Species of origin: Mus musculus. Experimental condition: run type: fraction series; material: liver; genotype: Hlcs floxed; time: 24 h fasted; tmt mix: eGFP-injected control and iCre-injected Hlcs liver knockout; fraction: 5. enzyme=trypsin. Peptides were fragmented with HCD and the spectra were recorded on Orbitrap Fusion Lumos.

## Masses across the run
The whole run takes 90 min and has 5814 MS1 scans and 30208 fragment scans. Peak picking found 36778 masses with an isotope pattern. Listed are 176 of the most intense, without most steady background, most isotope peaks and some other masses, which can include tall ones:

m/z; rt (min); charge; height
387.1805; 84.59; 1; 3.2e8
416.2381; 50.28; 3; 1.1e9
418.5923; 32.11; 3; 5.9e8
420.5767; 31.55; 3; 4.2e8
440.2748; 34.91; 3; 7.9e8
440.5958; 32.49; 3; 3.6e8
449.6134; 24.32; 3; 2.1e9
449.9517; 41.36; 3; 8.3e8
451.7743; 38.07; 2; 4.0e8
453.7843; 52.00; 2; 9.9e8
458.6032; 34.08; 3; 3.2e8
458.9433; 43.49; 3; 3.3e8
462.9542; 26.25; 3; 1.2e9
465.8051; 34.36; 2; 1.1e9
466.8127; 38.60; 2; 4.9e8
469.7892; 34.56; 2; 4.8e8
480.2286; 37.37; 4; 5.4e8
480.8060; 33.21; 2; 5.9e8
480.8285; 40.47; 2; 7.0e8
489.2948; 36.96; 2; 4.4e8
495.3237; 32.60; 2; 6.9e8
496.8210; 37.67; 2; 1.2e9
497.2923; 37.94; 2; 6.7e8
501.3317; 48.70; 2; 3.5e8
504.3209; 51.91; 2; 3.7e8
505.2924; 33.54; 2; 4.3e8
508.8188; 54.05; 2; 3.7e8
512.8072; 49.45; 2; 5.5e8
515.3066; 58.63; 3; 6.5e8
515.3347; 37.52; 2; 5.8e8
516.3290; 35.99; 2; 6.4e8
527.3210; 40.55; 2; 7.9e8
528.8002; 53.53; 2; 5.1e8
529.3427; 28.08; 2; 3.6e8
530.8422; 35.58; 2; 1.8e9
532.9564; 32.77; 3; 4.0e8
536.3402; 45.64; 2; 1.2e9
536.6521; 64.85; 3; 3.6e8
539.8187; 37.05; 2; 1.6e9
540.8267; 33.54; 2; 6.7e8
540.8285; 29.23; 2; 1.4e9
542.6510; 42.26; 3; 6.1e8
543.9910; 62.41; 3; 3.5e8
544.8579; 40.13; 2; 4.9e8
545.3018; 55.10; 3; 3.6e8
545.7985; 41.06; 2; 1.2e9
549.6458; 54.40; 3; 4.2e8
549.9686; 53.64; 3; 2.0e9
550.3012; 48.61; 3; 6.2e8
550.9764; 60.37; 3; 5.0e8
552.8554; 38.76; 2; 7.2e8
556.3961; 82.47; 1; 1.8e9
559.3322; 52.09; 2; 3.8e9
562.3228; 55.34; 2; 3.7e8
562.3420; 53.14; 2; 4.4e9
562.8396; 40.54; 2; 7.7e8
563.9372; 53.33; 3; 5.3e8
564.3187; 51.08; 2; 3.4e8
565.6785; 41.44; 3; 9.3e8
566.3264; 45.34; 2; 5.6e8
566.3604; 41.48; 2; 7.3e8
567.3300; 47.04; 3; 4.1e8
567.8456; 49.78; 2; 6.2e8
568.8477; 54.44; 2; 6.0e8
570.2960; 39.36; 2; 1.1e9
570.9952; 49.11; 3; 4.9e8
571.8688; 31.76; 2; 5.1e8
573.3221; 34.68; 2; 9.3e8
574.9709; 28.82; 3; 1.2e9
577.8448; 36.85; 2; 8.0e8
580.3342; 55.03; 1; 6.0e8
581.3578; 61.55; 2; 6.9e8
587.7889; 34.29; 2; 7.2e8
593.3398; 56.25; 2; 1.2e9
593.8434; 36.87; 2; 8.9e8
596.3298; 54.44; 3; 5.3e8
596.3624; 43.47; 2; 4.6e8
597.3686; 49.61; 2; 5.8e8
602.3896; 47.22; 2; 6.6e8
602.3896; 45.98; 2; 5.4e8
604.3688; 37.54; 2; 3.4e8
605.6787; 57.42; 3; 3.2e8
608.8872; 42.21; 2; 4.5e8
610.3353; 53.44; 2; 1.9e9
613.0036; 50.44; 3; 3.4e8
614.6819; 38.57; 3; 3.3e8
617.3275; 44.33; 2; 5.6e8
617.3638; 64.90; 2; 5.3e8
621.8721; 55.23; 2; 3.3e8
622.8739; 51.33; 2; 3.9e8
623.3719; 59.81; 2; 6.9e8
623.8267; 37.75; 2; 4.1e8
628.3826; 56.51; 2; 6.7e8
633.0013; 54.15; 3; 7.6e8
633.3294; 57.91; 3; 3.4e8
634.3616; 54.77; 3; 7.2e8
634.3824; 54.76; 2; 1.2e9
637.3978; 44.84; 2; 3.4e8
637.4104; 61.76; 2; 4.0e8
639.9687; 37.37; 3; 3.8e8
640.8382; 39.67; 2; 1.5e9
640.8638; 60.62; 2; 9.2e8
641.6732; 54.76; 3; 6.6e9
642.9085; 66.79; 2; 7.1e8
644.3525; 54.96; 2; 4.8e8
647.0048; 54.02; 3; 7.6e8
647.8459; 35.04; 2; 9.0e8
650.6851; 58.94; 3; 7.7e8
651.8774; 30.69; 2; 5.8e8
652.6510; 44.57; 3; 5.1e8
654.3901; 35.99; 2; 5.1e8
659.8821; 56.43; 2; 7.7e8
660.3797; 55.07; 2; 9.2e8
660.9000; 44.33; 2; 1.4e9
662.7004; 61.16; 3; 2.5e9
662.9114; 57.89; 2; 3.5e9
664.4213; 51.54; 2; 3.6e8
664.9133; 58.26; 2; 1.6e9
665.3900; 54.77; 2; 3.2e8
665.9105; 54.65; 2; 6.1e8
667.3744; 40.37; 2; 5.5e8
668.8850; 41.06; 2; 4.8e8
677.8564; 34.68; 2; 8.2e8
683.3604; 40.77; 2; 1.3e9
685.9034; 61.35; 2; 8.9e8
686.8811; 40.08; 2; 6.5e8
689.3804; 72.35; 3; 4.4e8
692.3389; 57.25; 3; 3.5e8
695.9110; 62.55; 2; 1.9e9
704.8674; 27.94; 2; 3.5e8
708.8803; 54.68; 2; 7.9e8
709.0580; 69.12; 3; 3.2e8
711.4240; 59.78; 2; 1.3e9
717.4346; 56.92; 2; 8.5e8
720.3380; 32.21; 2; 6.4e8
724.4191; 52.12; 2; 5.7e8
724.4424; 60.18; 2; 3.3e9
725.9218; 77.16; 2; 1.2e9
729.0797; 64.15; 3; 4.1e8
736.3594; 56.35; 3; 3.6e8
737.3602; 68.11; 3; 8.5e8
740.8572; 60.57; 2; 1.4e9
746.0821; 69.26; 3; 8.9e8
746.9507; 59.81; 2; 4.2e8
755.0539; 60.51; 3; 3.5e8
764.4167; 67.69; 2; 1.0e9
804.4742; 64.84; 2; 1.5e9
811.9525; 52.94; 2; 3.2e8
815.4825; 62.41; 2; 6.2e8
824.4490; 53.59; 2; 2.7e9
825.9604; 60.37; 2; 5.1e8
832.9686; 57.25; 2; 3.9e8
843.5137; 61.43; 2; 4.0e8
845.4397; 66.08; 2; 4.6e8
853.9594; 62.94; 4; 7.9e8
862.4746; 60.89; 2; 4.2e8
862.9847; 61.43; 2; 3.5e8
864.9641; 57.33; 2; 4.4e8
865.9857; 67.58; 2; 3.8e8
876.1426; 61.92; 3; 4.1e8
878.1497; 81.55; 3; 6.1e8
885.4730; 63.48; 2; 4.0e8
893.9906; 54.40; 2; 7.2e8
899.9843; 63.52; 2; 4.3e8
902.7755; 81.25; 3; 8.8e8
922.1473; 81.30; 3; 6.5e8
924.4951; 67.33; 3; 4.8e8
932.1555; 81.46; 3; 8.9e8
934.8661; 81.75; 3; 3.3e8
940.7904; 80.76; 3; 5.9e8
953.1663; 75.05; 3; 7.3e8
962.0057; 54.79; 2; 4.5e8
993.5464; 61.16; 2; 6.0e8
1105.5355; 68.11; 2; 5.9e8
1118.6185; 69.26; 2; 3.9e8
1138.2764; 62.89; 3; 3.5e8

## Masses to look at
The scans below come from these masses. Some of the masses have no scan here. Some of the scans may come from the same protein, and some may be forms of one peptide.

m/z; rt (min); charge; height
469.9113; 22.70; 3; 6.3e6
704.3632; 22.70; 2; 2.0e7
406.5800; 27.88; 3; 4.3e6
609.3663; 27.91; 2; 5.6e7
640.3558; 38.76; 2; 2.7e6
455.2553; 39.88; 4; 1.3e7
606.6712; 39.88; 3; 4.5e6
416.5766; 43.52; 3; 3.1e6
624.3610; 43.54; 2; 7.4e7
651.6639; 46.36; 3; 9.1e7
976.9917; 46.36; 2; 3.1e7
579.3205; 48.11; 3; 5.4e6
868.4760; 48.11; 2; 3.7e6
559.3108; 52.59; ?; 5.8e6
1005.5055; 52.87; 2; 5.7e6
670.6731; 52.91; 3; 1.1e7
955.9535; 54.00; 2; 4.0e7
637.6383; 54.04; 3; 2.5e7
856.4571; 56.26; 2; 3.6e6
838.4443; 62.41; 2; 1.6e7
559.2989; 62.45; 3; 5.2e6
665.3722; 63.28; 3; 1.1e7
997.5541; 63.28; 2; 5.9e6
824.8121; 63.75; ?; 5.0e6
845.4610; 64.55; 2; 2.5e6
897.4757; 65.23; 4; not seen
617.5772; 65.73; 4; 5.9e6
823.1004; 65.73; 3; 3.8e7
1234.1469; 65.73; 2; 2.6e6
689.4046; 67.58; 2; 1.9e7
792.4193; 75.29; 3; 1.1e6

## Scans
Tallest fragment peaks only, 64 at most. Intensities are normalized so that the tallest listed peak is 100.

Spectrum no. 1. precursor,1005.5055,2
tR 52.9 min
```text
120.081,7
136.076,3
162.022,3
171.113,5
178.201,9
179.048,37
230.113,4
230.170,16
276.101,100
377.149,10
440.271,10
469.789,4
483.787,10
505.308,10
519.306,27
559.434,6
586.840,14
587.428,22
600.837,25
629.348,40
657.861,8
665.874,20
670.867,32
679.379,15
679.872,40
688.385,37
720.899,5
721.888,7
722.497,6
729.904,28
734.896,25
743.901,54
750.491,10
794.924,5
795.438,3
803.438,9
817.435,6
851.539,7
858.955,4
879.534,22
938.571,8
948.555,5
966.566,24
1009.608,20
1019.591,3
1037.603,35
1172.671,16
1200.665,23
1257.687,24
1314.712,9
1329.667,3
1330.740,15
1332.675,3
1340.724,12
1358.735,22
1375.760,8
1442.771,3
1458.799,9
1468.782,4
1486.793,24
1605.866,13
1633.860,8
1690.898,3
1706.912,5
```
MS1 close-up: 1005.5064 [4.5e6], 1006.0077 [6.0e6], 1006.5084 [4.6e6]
Candidates:
1. [+229.1629]-K[+229.1629]YESAYGTQFTPC[+57.0215] (prob. 0.99)
Source protein: Trifunctional enzyme subunit alpha, mitochondrial (Hadha, Q8BMS1)
Interpreted peaks: 276.101 -> y2, 743.901 -> b9(2+), 629.348 -> b7(2+), 679.872 -> b8(2+), 179.048 -> y1, 1037.603 -> b5, 670.867 -> b8-18(2+), 734.896 -> b9-18(2+), 600.837 -> b6(2+), 1257.687 -> b7, 966.566 -> b4, 1486.793 -> b9, 1200.665 -> b6, 587.428 -> b1, 879.534 -> b3, 1358.735 -> b8, 1009.608 -> a5, 230.170 -> cleaved tag, 1172.671 -> a6, 1330.740 -> a8, 1605.866 -> a10, 1340.724 -> b8-18, 377.149 -> y3, 750.491 -> b2, 1458.799 -> a9, 1633.860 -> b10, 938.571 -> a4, 851.539 -> a3, 120.081 -> imm F, 559.434 -> a1, 817.435 -> b10(2+), 722.497 -> a2, 948.555 -> b4-18, 1468.782 -> b9-18, 858.955 -> b11-18(2+), 230.113 -> TQ internal, 1019.591 -> b5-18, 136.076 -> imm Y

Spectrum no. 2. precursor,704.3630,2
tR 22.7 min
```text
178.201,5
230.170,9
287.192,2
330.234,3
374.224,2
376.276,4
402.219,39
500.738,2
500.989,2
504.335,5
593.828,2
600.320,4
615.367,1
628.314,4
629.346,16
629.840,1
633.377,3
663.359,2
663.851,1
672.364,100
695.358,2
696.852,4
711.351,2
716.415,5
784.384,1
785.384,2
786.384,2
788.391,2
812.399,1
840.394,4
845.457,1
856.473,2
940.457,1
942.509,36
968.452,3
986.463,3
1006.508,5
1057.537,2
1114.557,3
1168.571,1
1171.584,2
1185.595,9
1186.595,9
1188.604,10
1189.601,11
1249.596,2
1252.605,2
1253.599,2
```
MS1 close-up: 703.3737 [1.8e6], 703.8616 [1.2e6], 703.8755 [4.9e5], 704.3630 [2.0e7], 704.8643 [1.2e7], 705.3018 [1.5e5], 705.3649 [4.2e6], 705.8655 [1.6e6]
Candidates:
1. [+229.1629]-GDPEM[+15.9949]EQK[+229.1629] (prob. 0.99)
Source protein: Phosphoribosylformylglycinamidine synthase (Pfas, Q5SUR0)
Interpreted peaks: 672.364 -> p-64(2+), 402.219 -> b2, 942.509 -> y6-64, 230.170 -> cleaved tag, 1006.508 -> y6, 504.335 -> y2, 716.415 -> y4-64, 628.314 -> b4, 376.276 -> y1, 840.394 -> b6-64, 600.320 -> a4, 633.377 -> y3, 968.452 -> b7-64, 287.192 -> b1, 711.351 -> b5-64, 695.358 -> p-18(2+), 374.224 -> a2, 1057.537 -> y7-64, 845.457 -> y5-64, 615.367 -> y3-18

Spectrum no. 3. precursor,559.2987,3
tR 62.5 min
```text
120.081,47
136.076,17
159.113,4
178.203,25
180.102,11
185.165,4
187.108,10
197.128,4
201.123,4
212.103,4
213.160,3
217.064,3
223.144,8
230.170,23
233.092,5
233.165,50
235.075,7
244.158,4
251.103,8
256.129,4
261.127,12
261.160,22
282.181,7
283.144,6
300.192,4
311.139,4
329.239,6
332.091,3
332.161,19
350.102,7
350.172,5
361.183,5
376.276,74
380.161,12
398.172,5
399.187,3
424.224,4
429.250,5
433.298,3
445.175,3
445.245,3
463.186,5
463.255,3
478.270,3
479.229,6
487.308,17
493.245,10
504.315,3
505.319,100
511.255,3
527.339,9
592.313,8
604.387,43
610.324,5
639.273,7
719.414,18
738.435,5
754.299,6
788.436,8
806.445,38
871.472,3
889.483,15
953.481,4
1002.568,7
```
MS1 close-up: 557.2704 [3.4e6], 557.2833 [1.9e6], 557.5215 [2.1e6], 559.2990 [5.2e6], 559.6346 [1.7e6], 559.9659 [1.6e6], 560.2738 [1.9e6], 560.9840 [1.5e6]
Candidates:
1. LFYSVLM[+15.9949]SDVEK[+229.1629] (prob. 0.99)
Source protein: NADP-dependent malic enzyme (Me1, P06801)
Interpreted peaks: 505.319 -> y2, 376.276 -> y1, 233.165 -> a2, 120.081 -> imm F, 604.387 -> y3, 806.445 -> y5, 230.170 -> cleaved tag, 261.160 -> b2, 332.161 -> YSV-18 internal, 719.414 -> y4, 487.308 -> y2-18, 136.076 -> imm Y, 889.483 -> y6-64, 380.161 -> FYS-18 internal, 261.127 -> LM[+15.9949] internal, 187.108 -> SV internal, 493.245 -> b4-18, 592.313 -> b5-18, 251.103 -> YS internal, 788.436 -> y5-18, 1002.568 -> y7-64, 235.075 -> M[+15.9949]S internal, 282.181 -> SVL-18 internal, 350.102 -> M[+15.9949]SD internal, 283.144 -> FY-28 internal, 350.172 -> YSV internal, 233.092 -> YS-18 internal, 463.186 -> LM[+15.9949]SD internal, 610.324 -> b5, 398.172 -> FYS internal, 159.113 -> SV-28 internal, 424.224 -> b3, 300.192 -> SVL internal, 185.165 -> VL-28 internal, 953.481 -> y6, 311.139 -> FY internal, 244.158 -> y2-18(2+), 511.255 -> b4, 217.064 -> M[+15.9949]S-18 internal, 332.091 -> M[+15.9949]SD-18 internal, 463.255 -> YSVL internal, 213.160 -> VL internal

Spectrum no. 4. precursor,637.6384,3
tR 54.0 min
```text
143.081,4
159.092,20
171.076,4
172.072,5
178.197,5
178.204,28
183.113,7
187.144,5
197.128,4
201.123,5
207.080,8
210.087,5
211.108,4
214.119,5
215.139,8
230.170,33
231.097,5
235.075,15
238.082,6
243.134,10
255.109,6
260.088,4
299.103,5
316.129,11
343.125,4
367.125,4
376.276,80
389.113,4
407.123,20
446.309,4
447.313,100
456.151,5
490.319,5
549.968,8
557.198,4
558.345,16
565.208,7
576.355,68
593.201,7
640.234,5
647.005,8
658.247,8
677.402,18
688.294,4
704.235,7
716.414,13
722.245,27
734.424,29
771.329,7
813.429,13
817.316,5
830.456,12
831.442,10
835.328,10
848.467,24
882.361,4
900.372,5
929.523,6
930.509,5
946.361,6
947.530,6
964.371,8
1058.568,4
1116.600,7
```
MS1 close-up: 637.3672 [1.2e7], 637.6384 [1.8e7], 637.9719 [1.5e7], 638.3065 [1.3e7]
Candidates:
1. M[+15.9949]SGDWELEVNGTEAK[+229.1629] (prob. 0.99)
Source protein: Complement component 1 Q subcomponent-binding protein, mitochondrial (C1qbp, O35658)
Interpreted peaks: 447.313 -> y2, 376.276 -> y1, 576.355 -> y3, 230.170 -> cleaved tag, 734.424 -> y5, 722.245 -> b6, 848.467 -> y6, 407.123 -> b4, 159.092 -> imm W, 677.402 -> y4, 558.345 -> y3-18, 235.075 -> b2, 716.414 -> y5-18, 830.456 -> y6-18, 316.129 -> WE internal, 835.328 -> b7, 831.442 -> y6-17, 243.134 -> EL internal, 207.080 -> a2, 215.139 -> EL-28 internal, 658.247 -> b6-64, 964.371 -> b8, 593.201 -> b5, 704.235 -> b6-18, 771.329 -> b7-64, 565.208 -> a5, 947.530 -> y7, 929.523 -> y7-18, 946.361 -> b8-18, 900.372 -> b8-64, 817.316 -> b7-18, 172.072 -> NG internal, 930.509 -> y7-17, 231.097 -> TE internal, 214.119 -> VN internal, 343.125 -> b4-64, 171.076 -> b2-64, 1058.568 -> y8-18, 260.088 -> SGD internal, 389.113 -> b4-18

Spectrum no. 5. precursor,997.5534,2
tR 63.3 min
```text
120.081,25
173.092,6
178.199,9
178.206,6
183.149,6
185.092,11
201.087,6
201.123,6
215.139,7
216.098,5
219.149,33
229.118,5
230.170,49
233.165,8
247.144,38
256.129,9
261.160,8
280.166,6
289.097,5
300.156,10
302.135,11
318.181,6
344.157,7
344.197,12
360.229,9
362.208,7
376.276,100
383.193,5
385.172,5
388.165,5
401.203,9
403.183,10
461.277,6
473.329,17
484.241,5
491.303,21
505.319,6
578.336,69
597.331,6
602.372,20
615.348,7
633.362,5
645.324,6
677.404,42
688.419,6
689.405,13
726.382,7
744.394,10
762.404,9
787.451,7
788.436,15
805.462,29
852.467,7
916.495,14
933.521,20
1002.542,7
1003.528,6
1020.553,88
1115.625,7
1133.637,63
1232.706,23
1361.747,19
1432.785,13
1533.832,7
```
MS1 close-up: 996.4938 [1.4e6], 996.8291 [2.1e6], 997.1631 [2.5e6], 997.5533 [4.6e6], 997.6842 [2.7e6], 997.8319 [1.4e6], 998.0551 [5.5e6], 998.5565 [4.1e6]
Candidates:
1. VFLTTAEVISQQVSDK[+229.1629] (prob. 0.99)
Source protein: NADP-dependent malic enzyme (Me1, P06801)
Interpreted peaks: 376.276 -> y1, 1020.553 -> y7, 578.336 -> y3, 1133.637 -> y8, 230.170 -> cleaved tag, 677.404 -> y4, 247.144 -> b2, 219.149 -> a2, 805.462 -> y5, 120.081 -> imm F, 1232.706 -> y9, 491.303 -> y2, 933.521 -> y6, 1361.747 -> y10, 788.436 -> y5-17, 916.495 -> y6-17, 1432.785 -> y11, 344.197 -> FLT-18 internal, 302.135 -> TAE internal, 744.394 -> b7-18, 300.156 -> AEV internal, 403.183 -> TTAE internal, 401.203 -> TAEV internal, 762.404 -> b7, 360.229 -> b3, 233.165 -> FL-28 internal, 261.160 -> FL internal, 1533.832 -> y12, 615.348 -> b6-18, 787.451 -> y5-18, 215.139 -> LT internal, 362.208 -> FLT internal, 344.157 -> SQQ internal, 1002.542 -> y7-18, 1115.625 -> y8-18, 1003.528 -> y7-17, 201.087 -> AE internal, 173.092 -> TA internal, 201.123 -> IS internal, 461.277 -> b4, 216.098 -> SQ internal, 229.118 -> EV internal, 633.362 -> b6

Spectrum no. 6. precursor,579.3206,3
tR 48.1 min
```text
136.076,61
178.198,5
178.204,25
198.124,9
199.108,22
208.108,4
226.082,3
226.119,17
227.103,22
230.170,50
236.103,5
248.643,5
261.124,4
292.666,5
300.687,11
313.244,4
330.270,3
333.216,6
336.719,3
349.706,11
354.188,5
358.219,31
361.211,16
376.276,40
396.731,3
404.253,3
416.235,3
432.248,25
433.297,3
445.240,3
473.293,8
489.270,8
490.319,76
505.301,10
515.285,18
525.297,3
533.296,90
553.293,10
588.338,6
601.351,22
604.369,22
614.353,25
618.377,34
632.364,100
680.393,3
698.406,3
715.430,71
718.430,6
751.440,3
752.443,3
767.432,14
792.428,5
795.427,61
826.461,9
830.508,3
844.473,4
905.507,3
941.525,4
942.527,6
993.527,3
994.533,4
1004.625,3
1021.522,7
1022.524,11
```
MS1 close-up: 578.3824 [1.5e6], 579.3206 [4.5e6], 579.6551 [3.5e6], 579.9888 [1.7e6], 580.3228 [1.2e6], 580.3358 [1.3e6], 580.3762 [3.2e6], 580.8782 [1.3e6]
Candidates:
1. [+229.1629]-MATVYPEPQNK[+229.1629] (prob. 0.99)
Source protein: NADP-dependent malic enzyme (Me1, P06801)
Interpreted peaks: 632.364 -> b4, 533.296 -> b3, 490.319 -> y2, 715.430 -> y4, 136.076 -> imm Y, 795.427 -> b5, 230.170 -> cleaved tag, 376.276 -> y1, 618.377 -> y3, 358.219 -> y4(2+), 614.353 -> b4-18, 432.248 -> b2, 227.103 -> PE internal, 601.351 -> y3-17, 604.369 -> a4, 199.108 -> PE-28 internal, 515.285 -> b3-18, 226.119 -> PQ internal, 361.211 -> b1, 767.432 -> a5, 349.706 -> y4-17(2+), 505.301 -> a3, 198.124 -> PQ-28 internal, 826.461 -> y5-18, 473.293 -> y2-17, 1021.522 -> b7, 333.216 -> a1, 941.525 -> y6, 844.473 -> y5, 261.124 -> YP internal, 698.406 -> y4-17, 404.253 -> a2, 993.527 -> a7

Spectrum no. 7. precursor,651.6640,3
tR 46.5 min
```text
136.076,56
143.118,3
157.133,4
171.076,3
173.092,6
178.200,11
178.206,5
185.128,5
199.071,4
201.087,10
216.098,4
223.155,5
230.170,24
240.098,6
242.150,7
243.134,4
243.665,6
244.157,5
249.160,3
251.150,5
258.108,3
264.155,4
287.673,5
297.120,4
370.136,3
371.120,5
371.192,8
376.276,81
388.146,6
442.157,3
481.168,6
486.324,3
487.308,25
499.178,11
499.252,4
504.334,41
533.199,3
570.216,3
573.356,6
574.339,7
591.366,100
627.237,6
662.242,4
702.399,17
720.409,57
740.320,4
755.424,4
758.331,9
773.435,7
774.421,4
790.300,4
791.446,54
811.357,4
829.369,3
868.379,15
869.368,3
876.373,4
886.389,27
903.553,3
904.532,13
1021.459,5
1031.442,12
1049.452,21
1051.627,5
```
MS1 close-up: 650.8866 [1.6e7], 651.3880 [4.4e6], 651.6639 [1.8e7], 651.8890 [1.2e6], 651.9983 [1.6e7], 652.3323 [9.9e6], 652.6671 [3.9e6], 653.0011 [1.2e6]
Candidates:
1. AGLEQGSDAGYLAESQK[+229.1629] (prob. 0.99)
Source protein: Trifunctional enzyme subunit alpha, mitochondrial (Hadha, Q8BMS1)
Interpreted peaks: 591.366 -> y3, 376.276 -> y1, 720.409 -> y4, 136.076 -> imm Y, 791.446 -> y5, 504.334 -> y2, 886.389 -> b10, 487.308 -> y2-17, 230.170 -> cleaved tag, 1049.452 -> b11, 702.399 -> y4-18, 868.379 -> b10-18, 904.532 -> y6, 1031.442 -> b11-18, 201.087 -> AE internal, 758.331 -> b8, 371.192 -> b4, 773.435 -> y5-18, 574.339 -> y3-17, 242.150 -> b3, 173.092 -> AE-28 internal, 240.098 -> EQ-18 internal, 388.146 -> QGSD internal, 573.356 -> y3-18, 287.673 -> y3-17(2+), 1021.459 -> a11, 185.128 -> LA internal, 244.157 -> y2-17(2+), 216.098 -> SQ internal, 243.134 -> LE internal, 774.421 -> y5-17, 740.320 -> b8-18, 499.252 -> b5, 811.357 -> b9-18, 157.133 -> LA-28 internal, 258.108 -> EQ internal, 829.369 -> b9, 486.324 -> y2-18, 869.368 -> b10-17

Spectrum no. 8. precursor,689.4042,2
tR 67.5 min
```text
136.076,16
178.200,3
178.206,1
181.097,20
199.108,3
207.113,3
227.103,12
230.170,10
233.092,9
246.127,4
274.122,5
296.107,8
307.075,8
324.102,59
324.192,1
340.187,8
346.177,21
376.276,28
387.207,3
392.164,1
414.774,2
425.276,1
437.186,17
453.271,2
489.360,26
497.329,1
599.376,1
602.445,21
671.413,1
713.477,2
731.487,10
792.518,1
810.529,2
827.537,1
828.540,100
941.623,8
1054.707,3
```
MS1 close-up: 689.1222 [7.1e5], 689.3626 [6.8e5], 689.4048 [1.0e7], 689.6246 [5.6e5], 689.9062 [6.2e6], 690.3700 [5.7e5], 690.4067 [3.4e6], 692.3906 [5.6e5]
Candidates:
1. YC[+57.0215]LLPEILK[+229.1629] (prob. 0.99)
Source protein: Phytanoyl-CoA dioxygenase, peroxisomal (Phyh, O35386)
Interpreted peaks: 828.540 -> y5, 324.102 -> b2, 376.276 -> y1, 489.360 -> y2, 602.445 -> y3, 437.186 -> b3, 136.076 -> imm Y, 227.103 -> PE internal, 230.170 -> cleaved tag, 731.487 -> y4, 340.187 -> LPE internal, 941.623 -> y6, 296.107 -> a2, 274.122 -> C[+57.0215]L internal, 246.127 -> C[+57.0215]L-28 internal, 199.108 -> PE-28 internal, 1054.707 -> y7, 387.207 -> C[+57.0215]LL internal, 713.477 -> y4-18, 810.529 -> y5-18, 453.271 -> LLPE internal, 414.774 -> y5(2+)

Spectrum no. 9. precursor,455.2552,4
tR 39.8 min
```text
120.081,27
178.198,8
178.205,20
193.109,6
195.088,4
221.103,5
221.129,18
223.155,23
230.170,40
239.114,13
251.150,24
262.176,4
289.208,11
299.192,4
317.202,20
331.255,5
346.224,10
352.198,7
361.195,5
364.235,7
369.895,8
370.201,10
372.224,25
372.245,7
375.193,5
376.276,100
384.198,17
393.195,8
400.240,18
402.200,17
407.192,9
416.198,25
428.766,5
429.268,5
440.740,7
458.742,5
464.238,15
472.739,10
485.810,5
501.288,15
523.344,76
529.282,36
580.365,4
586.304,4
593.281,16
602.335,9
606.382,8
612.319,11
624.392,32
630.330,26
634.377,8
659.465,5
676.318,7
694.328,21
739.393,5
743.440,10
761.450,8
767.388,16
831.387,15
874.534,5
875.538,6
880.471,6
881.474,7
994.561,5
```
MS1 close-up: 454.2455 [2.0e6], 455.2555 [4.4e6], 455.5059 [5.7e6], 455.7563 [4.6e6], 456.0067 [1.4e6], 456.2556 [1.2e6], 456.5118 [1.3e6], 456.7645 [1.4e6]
Candidates:
1. [+229.1629]-SM[+15.9949]ETHIIHTFK[+229.1629] (prob. 0.99)
Source protein: Riboflavin kinase (Rfk, Q8CFV9)
Interpreted peaks: 376.276 -> y1, 523.344 -> y2, 230.170 -> cleaved tag, 529.282 -> b7(2+), 624.392 -> y3, 120.081 -> imm F, 630.330 -> b4-64, 416.198 -> b5(2+), 372.224 -> y4-18(2+), 251.150 -> HI internal, 223.155 -> HI-28 internal, 694.328 -> b4, 317.202 -> b1, 400.240 -> b2-64, 767.388 -> b5-64, 593.281 -> b3, 464.238 -> b2, 831.387 -> b5, 239.114 -> TH internal, 289.208 -> a1, 743.440 -> y4-18, 472.739 -> b6(2+), 407.192 -> b5-18(2+), 761.450 -> y4, 606.382 -> y3-18, 352.198 -> THI internal, 364.235 -> HII internal, 676.318 -> b4-18, 880.471 -> b6-64, 875.538 -> y5 13C, 874.534 -> y5, 429.268 -> y5-18(2+) 13C, 221.103 -> TH-18 internal, 428.766 -> y5-18(2+), 262.176 -> y2(2+)

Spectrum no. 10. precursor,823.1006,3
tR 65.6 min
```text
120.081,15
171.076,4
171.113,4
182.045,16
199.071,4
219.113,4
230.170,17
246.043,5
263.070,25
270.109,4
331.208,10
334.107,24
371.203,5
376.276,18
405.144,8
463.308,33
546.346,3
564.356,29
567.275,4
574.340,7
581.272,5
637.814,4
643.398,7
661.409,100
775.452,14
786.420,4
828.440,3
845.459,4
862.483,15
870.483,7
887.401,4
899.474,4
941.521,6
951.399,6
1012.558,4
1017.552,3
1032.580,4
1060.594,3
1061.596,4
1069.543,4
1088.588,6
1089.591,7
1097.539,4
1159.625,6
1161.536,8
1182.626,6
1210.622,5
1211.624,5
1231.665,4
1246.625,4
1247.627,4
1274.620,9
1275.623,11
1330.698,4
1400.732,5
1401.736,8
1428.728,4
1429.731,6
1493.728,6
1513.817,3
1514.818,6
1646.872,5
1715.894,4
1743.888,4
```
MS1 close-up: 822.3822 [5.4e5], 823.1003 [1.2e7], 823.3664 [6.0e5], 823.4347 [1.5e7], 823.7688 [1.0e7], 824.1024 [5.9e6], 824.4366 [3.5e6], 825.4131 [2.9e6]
Candidates:
1. DM[+15.9949]AAFNERPIIFALSNPTSK[+229.1629] (prob. 0.99)
Source protein: NADP-dependent malic enzyme (Me1, P06801)
Interpreted peaks: 661.409 -> y4, 463.308 -> y2, 564.356 -> y3, 263.070 -> b2, 334.107 -> b3, 376.276 -> y1, 230.170 -> cleaved tag, 120.081 -> imm F, 862.483 -> y6, 775.452 -> y5, 1275.623 -> b11 13C, 331.208 -> y4(2+), 1274.620 -> b11, 405.144 -> b4, 1161.536 -> b10, 643.398 -> y4-18, 1429.731 -> b13-64 13C, 951.399 -> b8, 1211.624 -> b11-64 13C, 581.272 -> b10(2+), 1210.622 -> b11-64, 199.071 -> b2-64, 1428.728 -> b13-64, 887.401 -> b8-64, 219.113 -> AF internal, 637.814 -> b11(2+), 1247.627 -> a11 13C, 845.459 -> y6-17, 270.109 -> b3-64, 1097.539 -> b10-64, 1246.625 -> a11, 546.346 -> y3-18

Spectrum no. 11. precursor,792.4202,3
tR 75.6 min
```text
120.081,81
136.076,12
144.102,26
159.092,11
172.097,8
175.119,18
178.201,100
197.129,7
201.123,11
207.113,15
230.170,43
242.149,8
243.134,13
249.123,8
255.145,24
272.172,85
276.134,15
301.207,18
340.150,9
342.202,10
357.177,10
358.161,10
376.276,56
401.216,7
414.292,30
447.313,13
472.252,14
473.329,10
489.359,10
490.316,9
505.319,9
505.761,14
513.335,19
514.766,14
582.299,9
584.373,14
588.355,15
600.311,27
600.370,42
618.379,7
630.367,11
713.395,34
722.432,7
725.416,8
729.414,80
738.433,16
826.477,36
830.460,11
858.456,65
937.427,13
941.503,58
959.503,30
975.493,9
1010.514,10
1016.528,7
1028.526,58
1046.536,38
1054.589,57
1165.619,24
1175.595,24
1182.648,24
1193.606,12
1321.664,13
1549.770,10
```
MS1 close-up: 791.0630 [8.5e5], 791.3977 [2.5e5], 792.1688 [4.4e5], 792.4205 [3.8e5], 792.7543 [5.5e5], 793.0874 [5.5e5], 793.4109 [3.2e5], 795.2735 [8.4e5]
Candidates:
1. [+229.1629]-ALWEETSFQLDLLQAEPR (prob. 0.99)
Source protein: Phosphoribosylformylglycinamidine synthase (Pfas, Q5SUR0)
Interpreted peaks: 272.172 -> y2, 120.081 -> imm F, 729.414 -> b4, 858.456 -> b5, 941.503 -> y8, 1028.526 -> b7-18, 1054.589 -> y9, 230.170 -> cleaved tag, 600.370 -> b3, 1046.536 -> b7, 826.477 -> y7, 713.395 -> y6, 414.292 -> b2, 959.503 -> b6, 600.311 -> y5, 1175.595 -> b8-18, 1165.619 -> y10-17, 255.145 -> y2-17, 1182.648 -> y10, 301.207 -> b1, 175.119 -> y1, 276.134 -> FQ internal, 472.252 -> y4, 1321.664 -> b9, 1193.606 -> b8, 159.092 -> imm W, 830.460 -> a5, 342.202 -> LDL internal, 1549.770 -> b11, 357.177 -> QLD internal, 582.299 -> y5-18, 242.149 -> QL internal, 401.216 -> y3

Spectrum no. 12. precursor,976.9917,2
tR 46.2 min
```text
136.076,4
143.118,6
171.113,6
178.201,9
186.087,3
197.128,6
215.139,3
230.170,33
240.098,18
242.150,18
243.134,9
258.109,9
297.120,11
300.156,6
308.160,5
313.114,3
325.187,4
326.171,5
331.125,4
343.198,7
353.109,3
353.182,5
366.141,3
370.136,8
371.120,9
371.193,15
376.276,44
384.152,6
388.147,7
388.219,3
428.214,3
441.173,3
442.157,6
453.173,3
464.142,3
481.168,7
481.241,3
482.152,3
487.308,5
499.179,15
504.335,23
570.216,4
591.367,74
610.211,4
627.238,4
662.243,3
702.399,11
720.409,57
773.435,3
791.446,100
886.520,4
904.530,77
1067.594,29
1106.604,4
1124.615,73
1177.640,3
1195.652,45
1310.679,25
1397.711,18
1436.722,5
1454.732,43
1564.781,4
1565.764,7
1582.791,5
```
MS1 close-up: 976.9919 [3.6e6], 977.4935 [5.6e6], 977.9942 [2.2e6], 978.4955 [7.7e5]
The same neutral mass as scan 7, in a different charge state and at about the same time. Recurring here: that scan's b3, b4, y1, y2, y3, y4, y5 and y6.
Candidates:
1. AGLEQGSDAGYLAESQK[+229.1629] (prob. 0.99)
Source protein: Trifunctional enzyme subunit alpha, mitochondrial (Hadha, Q8BMS1)
Interpreted peaks: 791.446 -> y5, 904.530 -> y6, 591.367 -> y3, 1124.615 -> y8, 720.409 -> y4, 1195.652 -> y9, 376.276 -> y1, 1454.732 -> y12, 230.170 -> cleaved tag, 1067.594 -> y7, 1310.679 -> y10, 504.335 -> y2, 240.098 -> EQ-18 internal, 1397.711 -> y11, 242.150 -> b3, 371.193 -> b4, 702.399 -> y4-18, 243.134 -> LE internal, 258.109 -> EQ internal, 1565.764 -> y13-17, 388.147 -> QGSD internal, 343.198 -> a4, 300.156 -> GLE internal, 143.118 -> GL-28 internal, 171.113 -> GL internal, 487.308 -> y2-17, 1582.791 -> y13, 1436.722 -> y12-18, 353.182 -> b4-18, 1106.604 -> y8-18, 331.125 -> GSDA internal, 136.076 -> imm Y, 886.520 -> y6-18, 1564.781 -> y13-18, 186.087 -> QG internal, 773.435 -> y5-18, 1177.640 -> y9-18, 428.214 -> GLEQ internal, 481.241 -> b5-18, 215.139 -> LE-28 internal

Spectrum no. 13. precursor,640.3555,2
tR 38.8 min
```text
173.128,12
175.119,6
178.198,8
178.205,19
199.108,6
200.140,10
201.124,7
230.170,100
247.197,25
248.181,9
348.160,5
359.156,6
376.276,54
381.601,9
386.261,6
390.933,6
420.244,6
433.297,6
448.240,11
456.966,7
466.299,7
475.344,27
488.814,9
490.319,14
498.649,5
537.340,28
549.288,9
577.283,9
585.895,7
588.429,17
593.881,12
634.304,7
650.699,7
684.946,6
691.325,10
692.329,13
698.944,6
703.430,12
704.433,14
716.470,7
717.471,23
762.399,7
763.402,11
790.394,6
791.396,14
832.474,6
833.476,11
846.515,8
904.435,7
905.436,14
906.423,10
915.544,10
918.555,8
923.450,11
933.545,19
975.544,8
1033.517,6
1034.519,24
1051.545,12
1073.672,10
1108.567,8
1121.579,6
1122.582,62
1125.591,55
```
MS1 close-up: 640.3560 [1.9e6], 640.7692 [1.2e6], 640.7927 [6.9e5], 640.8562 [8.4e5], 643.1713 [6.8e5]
Candidates:
1. [+229.1629]-W[+31.9898]EGGVNK[+229.1629] (prob. 0.90)
Source protein: Phytanoyl-CoA dioxygenase, peroxisomal (Phyh, O35386)
Interpreted peaks: 230.170 -> cleaved tag, 376.276 -> y1, 490.319 -> y2, 703.430 -> y5, 448.240 -> b1, 691.325 -> b4, 577.283 -> b2, 549.288 -> a2, 904.435 -> b6, 762.399 -> a5, 634.304 -> b3, 420.244 -> a1, 832.474 -> y6, 790.394 -> b5

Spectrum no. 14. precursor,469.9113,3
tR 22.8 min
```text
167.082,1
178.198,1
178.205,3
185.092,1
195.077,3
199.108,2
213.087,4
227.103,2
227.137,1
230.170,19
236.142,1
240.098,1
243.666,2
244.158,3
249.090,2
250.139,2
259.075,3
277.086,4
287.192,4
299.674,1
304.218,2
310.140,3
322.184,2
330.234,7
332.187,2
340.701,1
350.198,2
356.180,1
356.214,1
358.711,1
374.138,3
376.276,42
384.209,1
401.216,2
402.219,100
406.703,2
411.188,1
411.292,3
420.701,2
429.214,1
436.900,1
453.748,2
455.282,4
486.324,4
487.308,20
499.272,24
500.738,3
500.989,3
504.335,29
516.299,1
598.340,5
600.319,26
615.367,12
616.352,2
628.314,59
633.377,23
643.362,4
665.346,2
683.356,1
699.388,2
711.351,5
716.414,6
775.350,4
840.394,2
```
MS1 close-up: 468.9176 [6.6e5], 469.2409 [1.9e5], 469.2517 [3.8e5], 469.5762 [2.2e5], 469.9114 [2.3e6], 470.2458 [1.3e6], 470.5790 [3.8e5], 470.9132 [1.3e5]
The same neutral mass as scan 2, at another charge and at about the same time. Recurring here: that scan's b1, b2, b4, y1, y2 and y3.
Candidates:
1. [+229.1629]-GDPEM[+15.9949]EQK[+229.1629] (prob. 0.99)
Source protein: Phosphoribosylformylglycinamidine synthase (Pfas, Q5SUR0)
Interpreted peaks: 402.219 -> b2, 628.314 -> b4, 376.276 -> y1, 504.335 -> y2, 600.319 -> a4, 499.272 -> b3, 633.377 -> y3, 487.308 -> y2-17, 230.170 -> cleaved tag, 615.367 -> y3-18, 716.414 -> y4-64, 711.351 -> b5-64, 213.087 -> DP internal, 287.192 -> b1, 775.350 -> b5, 277.086 -> EM[+15.9949] internal, 486.324 -> y2-18, 259.075 -> EM[+15.9949]-18 internal, 374.138 -> PEM[+15.9949] internal, 244.158 -> y2-17(2+), 249.090 -> EM[+15.9949]-28 internal, 616.352 -> y3-17, 227.103 -> PE internal, 840.394 -> b6-64, 199.108 -> PE-28 internal, 384.209 -> b2-18, 185.092 -> DP-28 internal

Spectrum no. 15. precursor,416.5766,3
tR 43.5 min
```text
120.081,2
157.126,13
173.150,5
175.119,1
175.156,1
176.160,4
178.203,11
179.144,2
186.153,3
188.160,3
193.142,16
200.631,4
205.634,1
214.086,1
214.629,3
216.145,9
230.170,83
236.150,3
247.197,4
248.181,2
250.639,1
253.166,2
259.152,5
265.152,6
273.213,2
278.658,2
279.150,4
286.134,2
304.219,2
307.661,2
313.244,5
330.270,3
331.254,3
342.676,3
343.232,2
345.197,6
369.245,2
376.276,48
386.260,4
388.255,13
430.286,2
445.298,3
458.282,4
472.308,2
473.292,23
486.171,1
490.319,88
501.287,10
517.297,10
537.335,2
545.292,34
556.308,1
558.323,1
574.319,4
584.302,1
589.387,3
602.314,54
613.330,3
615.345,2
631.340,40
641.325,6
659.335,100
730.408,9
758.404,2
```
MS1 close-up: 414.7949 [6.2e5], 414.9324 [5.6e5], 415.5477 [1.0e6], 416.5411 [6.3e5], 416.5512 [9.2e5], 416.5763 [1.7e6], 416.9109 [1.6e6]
Against scan 13, this peptide measures about 31.99 Da lighter. The peaks in common include scan 13's y1 and y2. Moved by the same mass: that scan's b2 to 545.292, b3 to 602.314, b4 to 659.335, b5 to 758.404.
Candidates:
1. [+229.1629]-WEGGVNK[+229.1629] (prob. 0.95)
Source protein: Phytanoyl-CoA dioxygenase, peroxisomal (Phyh, O35386)
Interpreted peaks: 659.335 -> b4, 490.319 -> y2, 230.170 -> cleaved tag, 602.314 -> b3, 376.276 -> y1, 631.340 -> a4, 545.292 -> b2, 473.292 -> y2-17, 388.255 -> a1, 517.297 -> a2, 730.408 -> a5, 641.325 -> b4-18, 574.319 -> a3, 589.387 -> y3, 758.404 -> b5, 472.308 -> y2-18, 584.302 -> b3-18

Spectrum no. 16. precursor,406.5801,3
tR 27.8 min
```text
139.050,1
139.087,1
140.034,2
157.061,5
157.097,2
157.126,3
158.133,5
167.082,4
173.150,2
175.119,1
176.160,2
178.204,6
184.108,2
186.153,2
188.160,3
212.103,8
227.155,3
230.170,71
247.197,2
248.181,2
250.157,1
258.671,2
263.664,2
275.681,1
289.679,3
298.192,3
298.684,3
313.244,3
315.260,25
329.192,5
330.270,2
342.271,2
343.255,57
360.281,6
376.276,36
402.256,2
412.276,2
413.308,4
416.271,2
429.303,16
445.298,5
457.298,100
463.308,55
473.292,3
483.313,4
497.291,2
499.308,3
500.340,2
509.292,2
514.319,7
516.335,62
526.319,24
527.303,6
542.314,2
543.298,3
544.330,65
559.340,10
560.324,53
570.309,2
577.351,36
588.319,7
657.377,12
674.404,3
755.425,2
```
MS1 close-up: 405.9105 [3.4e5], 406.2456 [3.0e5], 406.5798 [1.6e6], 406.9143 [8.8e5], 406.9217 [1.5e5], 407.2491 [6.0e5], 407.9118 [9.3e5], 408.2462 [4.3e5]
Candidates:
1. [+229.1629]-INSPNSK[+229.1629] (prob. 0.99)
Source protein: Trifunctional enzyme subunit alpha, mitochondrial (Hadha, Q8BMS1)
Interpreted peaks: 457.298 -> b2, 230.170 -> cleaved tag, 544.330 -> b3, 516.335 -> a3, 343.255 -> b1, 463.308 -> y2, 560.324 -> y3-17, 577.351 -> y3, 376.276 -> y1, 315.260 -> a1, 526.319 -> b3-18, 429.303 -> a2, 657.377 -> y4-17, 559.340 -> y3-18, 212.103 -> PN internal, 527.303 -> b3-17, 329.192 -> y4-17(2+), 445.298 -> y2-18, 674.404 -> y4, 755.425 -> b5, 184.108 -> PN-28 internal

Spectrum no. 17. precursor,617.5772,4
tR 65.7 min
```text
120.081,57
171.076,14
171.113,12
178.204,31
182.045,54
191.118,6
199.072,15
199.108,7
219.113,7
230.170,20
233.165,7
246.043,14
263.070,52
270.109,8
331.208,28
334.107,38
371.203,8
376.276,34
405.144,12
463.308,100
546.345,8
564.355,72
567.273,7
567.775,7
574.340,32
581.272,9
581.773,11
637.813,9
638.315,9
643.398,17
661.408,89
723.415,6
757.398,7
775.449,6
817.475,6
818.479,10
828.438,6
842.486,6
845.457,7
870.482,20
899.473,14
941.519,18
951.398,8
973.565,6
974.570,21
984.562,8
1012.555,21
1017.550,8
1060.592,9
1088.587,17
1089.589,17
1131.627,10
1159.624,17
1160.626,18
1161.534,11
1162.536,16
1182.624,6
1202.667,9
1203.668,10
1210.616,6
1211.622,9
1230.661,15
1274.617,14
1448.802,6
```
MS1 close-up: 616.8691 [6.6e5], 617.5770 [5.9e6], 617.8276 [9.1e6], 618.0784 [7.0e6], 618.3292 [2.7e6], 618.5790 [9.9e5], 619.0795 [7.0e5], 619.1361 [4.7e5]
The same neutral mass as scan 10, in a different charge state and at about the same time. The peaks in common include that scan's b11, b11(2+), y1, y2, y3, y4, y4(2+) and y5.
Candidates:
1. DM[+15.9949]AAFNERPIIFALSNPTSK[+229.1629] (prob. 0.99)
Source protein: NADP-dependent malic enzyme (Me1, P06801)
Interpreted peaks: 463.308 -> y2, 661.408 -> y4, 564.355 -> y3, 120.081 -> imm F, 263.070 -> b2, 334.107 -> b3, 376.276 -> y1, 331.208 -> y4(2+), 230.170 -> cleaved tag, 643.398 -> y4-18, 1162.536 -> b10 13C, 199.072 -> b2-64, 1274.617 -> b11, 405.144 -> b4, 171.113 -> PT-28 internal, 1161.534 -> b10, 581.773 -> b10(2+) 13C, 638.315 -> b11(2+) 13C, 581.272 -> b10(2+), 1211.622 -> b11-64 13C, 637.813 -> b11(2+), 270.109 -> b3-64, 951.398 -> b8, 546.345 -> y3-18, 845.457 -> y6-17, 199.108 -> PT internal, 219.113 -> AF internal, 191.118 -> AF-28 internal, 1210.616 -> b11-64, 775.449 -> y5

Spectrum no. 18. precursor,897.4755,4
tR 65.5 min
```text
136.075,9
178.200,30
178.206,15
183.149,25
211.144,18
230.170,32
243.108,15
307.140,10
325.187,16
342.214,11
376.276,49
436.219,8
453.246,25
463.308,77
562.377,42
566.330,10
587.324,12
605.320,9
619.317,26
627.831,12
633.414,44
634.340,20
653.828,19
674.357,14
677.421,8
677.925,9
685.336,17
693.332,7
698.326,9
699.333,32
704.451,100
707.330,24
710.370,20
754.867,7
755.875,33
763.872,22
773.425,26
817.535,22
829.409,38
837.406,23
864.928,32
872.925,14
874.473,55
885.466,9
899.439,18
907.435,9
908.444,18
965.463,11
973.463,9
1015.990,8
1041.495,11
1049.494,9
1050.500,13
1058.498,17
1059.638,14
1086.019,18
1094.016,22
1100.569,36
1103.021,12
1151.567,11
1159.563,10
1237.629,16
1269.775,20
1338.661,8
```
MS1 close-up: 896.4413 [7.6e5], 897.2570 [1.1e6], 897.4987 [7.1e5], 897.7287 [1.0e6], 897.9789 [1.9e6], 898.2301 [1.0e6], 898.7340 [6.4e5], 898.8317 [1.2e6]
Candidates: unassigned

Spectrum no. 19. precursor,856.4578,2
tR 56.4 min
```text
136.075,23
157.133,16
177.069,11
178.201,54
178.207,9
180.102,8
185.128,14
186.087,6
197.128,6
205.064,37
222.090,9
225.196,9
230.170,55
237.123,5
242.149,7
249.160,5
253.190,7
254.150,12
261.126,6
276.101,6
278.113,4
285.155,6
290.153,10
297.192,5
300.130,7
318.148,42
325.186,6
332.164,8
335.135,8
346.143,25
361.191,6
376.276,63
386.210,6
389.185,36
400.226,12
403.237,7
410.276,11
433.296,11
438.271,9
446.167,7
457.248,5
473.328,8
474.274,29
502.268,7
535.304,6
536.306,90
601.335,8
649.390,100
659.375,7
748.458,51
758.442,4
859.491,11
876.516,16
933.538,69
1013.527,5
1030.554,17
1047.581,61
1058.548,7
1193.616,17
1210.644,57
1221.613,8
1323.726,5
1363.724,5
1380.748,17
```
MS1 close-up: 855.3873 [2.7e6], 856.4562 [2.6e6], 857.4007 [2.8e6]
Candidates:
1. ALM[+15.9949]GLYNGQVLC[+57.0215]K[+229.1629] (prob. 0.99)
Source protein: Trifunctional enzyme subunit alpha, mitochondrial (Hadha, Q8BMS1)
Interpreted peaks: 649.390 -> y3, 536.306 -> y2, 933.538 -> y6, 376.276 -> y1, 1047.581 -> y7, 1210.644 -> y8, 230.170 -> cleaved tag, 748.458 -> y4, 318.148 -> LM[+15.9949]G internal, 205.064 -> M[+15.9949]G internal, 389.185 -> b4, 474.274 -> a5, 136.075 -> imm Y, 1380.748 -> y10, 1193.616 -> y8-17, 1030.554 -> y7-17, 876.516 -> y5, 157.133 -> a2, 185.128 -> b2, 859.491 -> y5-17, 177.069 -> M[+15.9949]G-28 internal, 438.271 -> b5-64, 601.335 -> b6-64, 335.135 -> YNG internal, 332.164 -> b3, 300.130 -> NGQ internal, 502.268 -> b5, 285.155 -> GQV internal, 186.087 -> GQ internal, 261.126 -> LM[+15.9949] internal, 325.186 -> b4-64, 361.191 -> a4, 1363.724 -> y10-17, 1323.726 -> y9, 278.113 -> YN internal

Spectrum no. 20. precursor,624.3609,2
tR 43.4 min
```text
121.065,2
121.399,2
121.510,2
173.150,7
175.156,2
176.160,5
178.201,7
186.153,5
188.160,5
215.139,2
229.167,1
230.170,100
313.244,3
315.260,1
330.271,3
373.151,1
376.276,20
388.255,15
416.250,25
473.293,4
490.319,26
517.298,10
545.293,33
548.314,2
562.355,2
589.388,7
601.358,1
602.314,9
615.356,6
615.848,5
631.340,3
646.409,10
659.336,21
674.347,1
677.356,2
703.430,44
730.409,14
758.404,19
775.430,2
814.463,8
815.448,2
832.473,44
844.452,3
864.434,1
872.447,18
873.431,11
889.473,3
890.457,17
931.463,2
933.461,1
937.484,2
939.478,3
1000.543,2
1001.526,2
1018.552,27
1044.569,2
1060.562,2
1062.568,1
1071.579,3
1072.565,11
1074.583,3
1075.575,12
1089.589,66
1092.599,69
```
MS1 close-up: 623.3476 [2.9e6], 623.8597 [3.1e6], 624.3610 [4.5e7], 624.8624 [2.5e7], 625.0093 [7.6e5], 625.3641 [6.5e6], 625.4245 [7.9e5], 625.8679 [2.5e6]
Same neutral mass as scan 15, in a different charge state and at about the same time. Recurring here: that scan's b2, b3, b4, b5, y1, y2 and y3.
Candidates:
1. [+229.1629]-WEGGVNK[+229.1629] (prob. 0.99)
Source protein: Phytanoyl-CoA dioxygenase, peroxisomal (Phyh, O35386)
Interpreted peaks: 230.170 -> cleaved tag, 703.430 -> y5, 832.473 -> y6, 545.293 -> b2, 490.319 -> y2, 416.250 -> b1, 659.336 -> b4, 376.276 -> y1, 758.404 -> b5, 872.447 -> b6, 388.255 -> a1, 730.409 -> a5, 646.409 -> y4, 517.298 -> a2, 602.314 -> b3, 814.463 -> y6-18, 589.388 -> y3, 615.356 -> p-18(2+), 615.848 -> p-17(2+), 473.293 -> y2-17, 844.452 -> a6, 631.340 -> a4, 815.448 -> y6-17

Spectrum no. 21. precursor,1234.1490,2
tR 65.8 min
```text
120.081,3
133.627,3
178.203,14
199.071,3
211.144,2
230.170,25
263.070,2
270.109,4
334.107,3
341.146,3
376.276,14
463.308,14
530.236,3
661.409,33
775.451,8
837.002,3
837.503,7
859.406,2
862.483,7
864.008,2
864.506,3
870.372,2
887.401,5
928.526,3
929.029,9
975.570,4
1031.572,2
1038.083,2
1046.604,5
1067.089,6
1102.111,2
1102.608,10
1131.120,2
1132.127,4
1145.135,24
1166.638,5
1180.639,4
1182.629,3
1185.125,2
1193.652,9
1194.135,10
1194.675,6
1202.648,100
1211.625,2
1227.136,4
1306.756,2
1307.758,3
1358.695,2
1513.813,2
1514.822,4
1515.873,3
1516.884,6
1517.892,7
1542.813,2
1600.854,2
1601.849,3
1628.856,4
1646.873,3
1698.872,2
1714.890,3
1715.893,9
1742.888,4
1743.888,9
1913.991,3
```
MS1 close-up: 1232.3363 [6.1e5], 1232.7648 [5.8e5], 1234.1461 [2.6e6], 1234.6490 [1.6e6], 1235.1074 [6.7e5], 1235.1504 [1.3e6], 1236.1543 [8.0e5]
The same neutral mass as scan 10, in a different charge state and at about the same time. Shared peaks include that scan's b2, b3, y1, y2, y4, y5 and y6.
Candidates:
1. DM[+15.9949]AAFNERPIIFALSNPTSK[+229.1629] (prob. 0.99)
Source protein: NADP-dependent malic enzyme (Me1, P06801)
Interpreted peaks: 661.409 -> y4, 230.170 -> cleaved tag, 463.308 -> y2, 376.276 -> y1, 775.451 -> y5, 862.483 -> y6, 1517.892 -> y12 13C, 1516.884 -> y12, 1046.604 -> y8, 887.401 -> b8-64, 975.570 -> y7, 270.109 -> b3-64, 1742.888 -> b16-64, 120.081 -> imm F, 837.002 -> y13(2+), 1307.758 -> y10 13C, 341.146 -> b4-64, 334.107 -> b3, 199.071 -> b2-64, 1306.756 -> y10, 263.070 -> b2

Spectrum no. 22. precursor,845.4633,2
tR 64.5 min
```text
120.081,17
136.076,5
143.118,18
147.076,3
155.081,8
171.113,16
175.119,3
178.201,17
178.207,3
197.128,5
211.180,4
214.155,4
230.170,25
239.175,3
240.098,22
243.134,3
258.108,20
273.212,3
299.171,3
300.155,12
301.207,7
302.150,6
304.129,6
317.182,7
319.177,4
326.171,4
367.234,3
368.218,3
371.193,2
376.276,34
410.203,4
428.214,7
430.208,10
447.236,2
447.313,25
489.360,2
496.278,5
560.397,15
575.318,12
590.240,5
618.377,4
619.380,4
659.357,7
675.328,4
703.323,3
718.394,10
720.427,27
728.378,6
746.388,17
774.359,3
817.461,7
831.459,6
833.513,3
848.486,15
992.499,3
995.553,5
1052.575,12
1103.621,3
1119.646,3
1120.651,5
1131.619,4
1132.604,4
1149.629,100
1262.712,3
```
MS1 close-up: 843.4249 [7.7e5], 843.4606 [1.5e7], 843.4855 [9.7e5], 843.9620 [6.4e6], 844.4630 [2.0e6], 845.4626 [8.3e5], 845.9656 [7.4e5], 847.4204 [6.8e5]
Candidates:
1. GLEQIPGFQC[+57.0215]LAK[+229.1629] (prob. 0.99)
Source protein: Serine hydrolase RBBP9 (Rbbp9, O88851)
Interpreted peaks: 1149.629 -> y8, 376.276 -> y1, 720.427 -> y4, 447.313 -> y2, 230.170 -> cleaved tag, 240.098 -> EQ-18 internal, 258.108 -> EQ internal, 143.118 -> a2, 120.081 -> imm F, 171.113 -> b2, 560.397 -> y3, 848.486 -> y5, 300.155 -> b3, 1052.575 -> y7, 575.318 -> y8(2+), 430.208 -> PGFQ internal, 155.081 -> PG internal, 428.214 -> b4, 831.459 -> y5-17, 302.150 -> PGF internal, 590.240 -> PGFQC[+57.0215] internal, 995.553 -> y6, 1132.604 -> y8-17, 410.203 -> b4-18, 703.323 -> PGFQC[+57.0215]L internal, 1262.712 -> y9, 243.134 -> LE internal, 371.193 -> LEQ internal

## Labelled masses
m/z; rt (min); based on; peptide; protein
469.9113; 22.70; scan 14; [+229.1629]-GDPEM[+15.9949]EQK[+229.1629]; Pfas
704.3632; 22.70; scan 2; [+229.1629]-GDPEM[+15.9949]EQK[+229.1629]; Pfas
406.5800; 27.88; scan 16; [+229.1629]-INSPNSK[+229.1629]; Hadha
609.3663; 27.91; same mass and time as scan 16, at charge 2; [+229.1629]-INSPNSK[+229.1629]; Hadha
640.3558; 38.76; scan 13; [+229.1629]-W[+31.9898]EGGVNK[+229.1629]; Phyh
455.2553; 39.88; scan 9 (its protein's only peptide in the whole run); [+229.1629]-SM[+15.9949]ETHIIHTFK[+229.1629]; Rfk (rests on one peptide)
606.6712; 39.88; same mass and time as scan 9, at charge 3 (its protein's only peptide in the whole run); [+229.1629]-SM[+15.9949]ETHIIHTFK[+229.1629]; Rfk (rests on one peptide)
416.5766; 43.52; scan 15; [+229.1629]-WEGGVNK[+229.1629]; Phyh
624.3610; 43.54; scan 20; [+229.1629]-WEGGVNK[+229.1629]; Phyh
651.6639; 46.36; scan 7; AGLEQGSDAGYLAESQK[+229.1629]; Hadha
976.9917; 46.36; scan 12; AGLEQGSDAGYLAESQK[+229.1629]; Hadha
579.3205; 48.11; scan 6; [+229.1629]-MATVYPEPQNK[+229.1629]; Me1
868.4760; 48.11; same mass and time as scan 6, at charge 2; [+229.1629]-MATVYPEPQNK[+229.1629]; Me1
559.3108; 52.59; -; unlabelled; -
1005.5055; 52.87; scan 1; [+229.1629]-K[+229.1629]YESAYGTQFTPC[+57.0215]; Hadha
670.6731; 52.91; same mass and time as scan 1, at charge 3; [+229.1629]-K[+229.1629]YESAYGTQFTPC[+57.0215]; Hadha
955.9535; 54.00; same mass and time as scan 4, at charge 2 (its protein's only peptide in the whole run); M[+15.9949]SGDWELEVNGTEAK[+229.1629]; C1qbp (rests on one peptide)
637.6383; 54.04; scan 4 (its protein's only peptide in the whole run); M[+15.9949]SGDWELEVNGTEAK[+229.1629]; C1qbp (rests on one peptide)
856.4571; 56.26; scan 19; ALM[+15.9949]GLYNGQVLC[+57.0215]K[+229.1629]; Hadha
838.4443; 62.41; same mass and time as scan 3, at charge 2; LFYSVLM[+15.9949]SDVEK[+229.1629]; Me1
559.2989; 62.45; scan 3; LFYSVLM[+15.9949]SDVEK[+229.1629]; Me1
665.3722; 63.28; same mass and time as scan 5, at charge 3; VFLTTAEVISQQVSDK[+229.1629]; Me1
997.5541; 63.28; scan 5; VFLTTAEVISQQVSDK[+229.1629]; Me1
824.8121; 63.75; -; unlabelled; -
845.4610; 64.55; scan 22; GLEQIPGFQC[+57.0215]LAK[+229.1629]; Rbbp9
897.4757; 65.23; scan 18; unlabelled; -
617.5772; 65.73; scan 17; DM[+15.9949]AAFNERPIIFALSNPTSK[+229.1629]; Me1
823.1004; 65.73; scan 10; DM[+15.9949]AAFNERPIIFALSNPTSK[+229.1629]; Me1
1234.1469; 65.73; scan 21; DM[+15.9949]AAFNERPIIFALSNPTSK[+229.1629]; Me1
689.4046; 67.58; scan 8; YC[+57.0215]LLPEILK[+229.1629]; Phyh
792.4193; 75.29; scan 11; [+229.1629]-ALWEETSFQLDLLQAEPR; Pfas

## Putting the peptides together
- Scans 1, 7, 12, 16 and 19: 4 peptides of Trifunctional enzyme subunit alpha, mitochondrial (Hadha, Q8BMS1). These scans cover residues 54-60, 310-326, 338-350 and 735-747 of its 763 residues.
- Scans 2, 11 and 14: 2 peptides of Phosphoribosylformylglycinamidine synthase (Pfas, Q5SUR0). These scans cover residues 487-494 and 1008-1025 of its 1337 residues.
- Scans 3, 5, 6, 10, 17 and 21: 4 peptides of NADP-dependent malic enzyme (Me1, P06801). These scans cover residues 85-96, 393-412, 477-492 and 526-536 of its 572 residues.
- Scans 8, 13, 15 and 20: 2 peptides of Phytanoyl-CoA dioxygenase, peroxisomal (Phyh, O35386). These scans cover residues 133-141 and 225-231 of its 338 residues.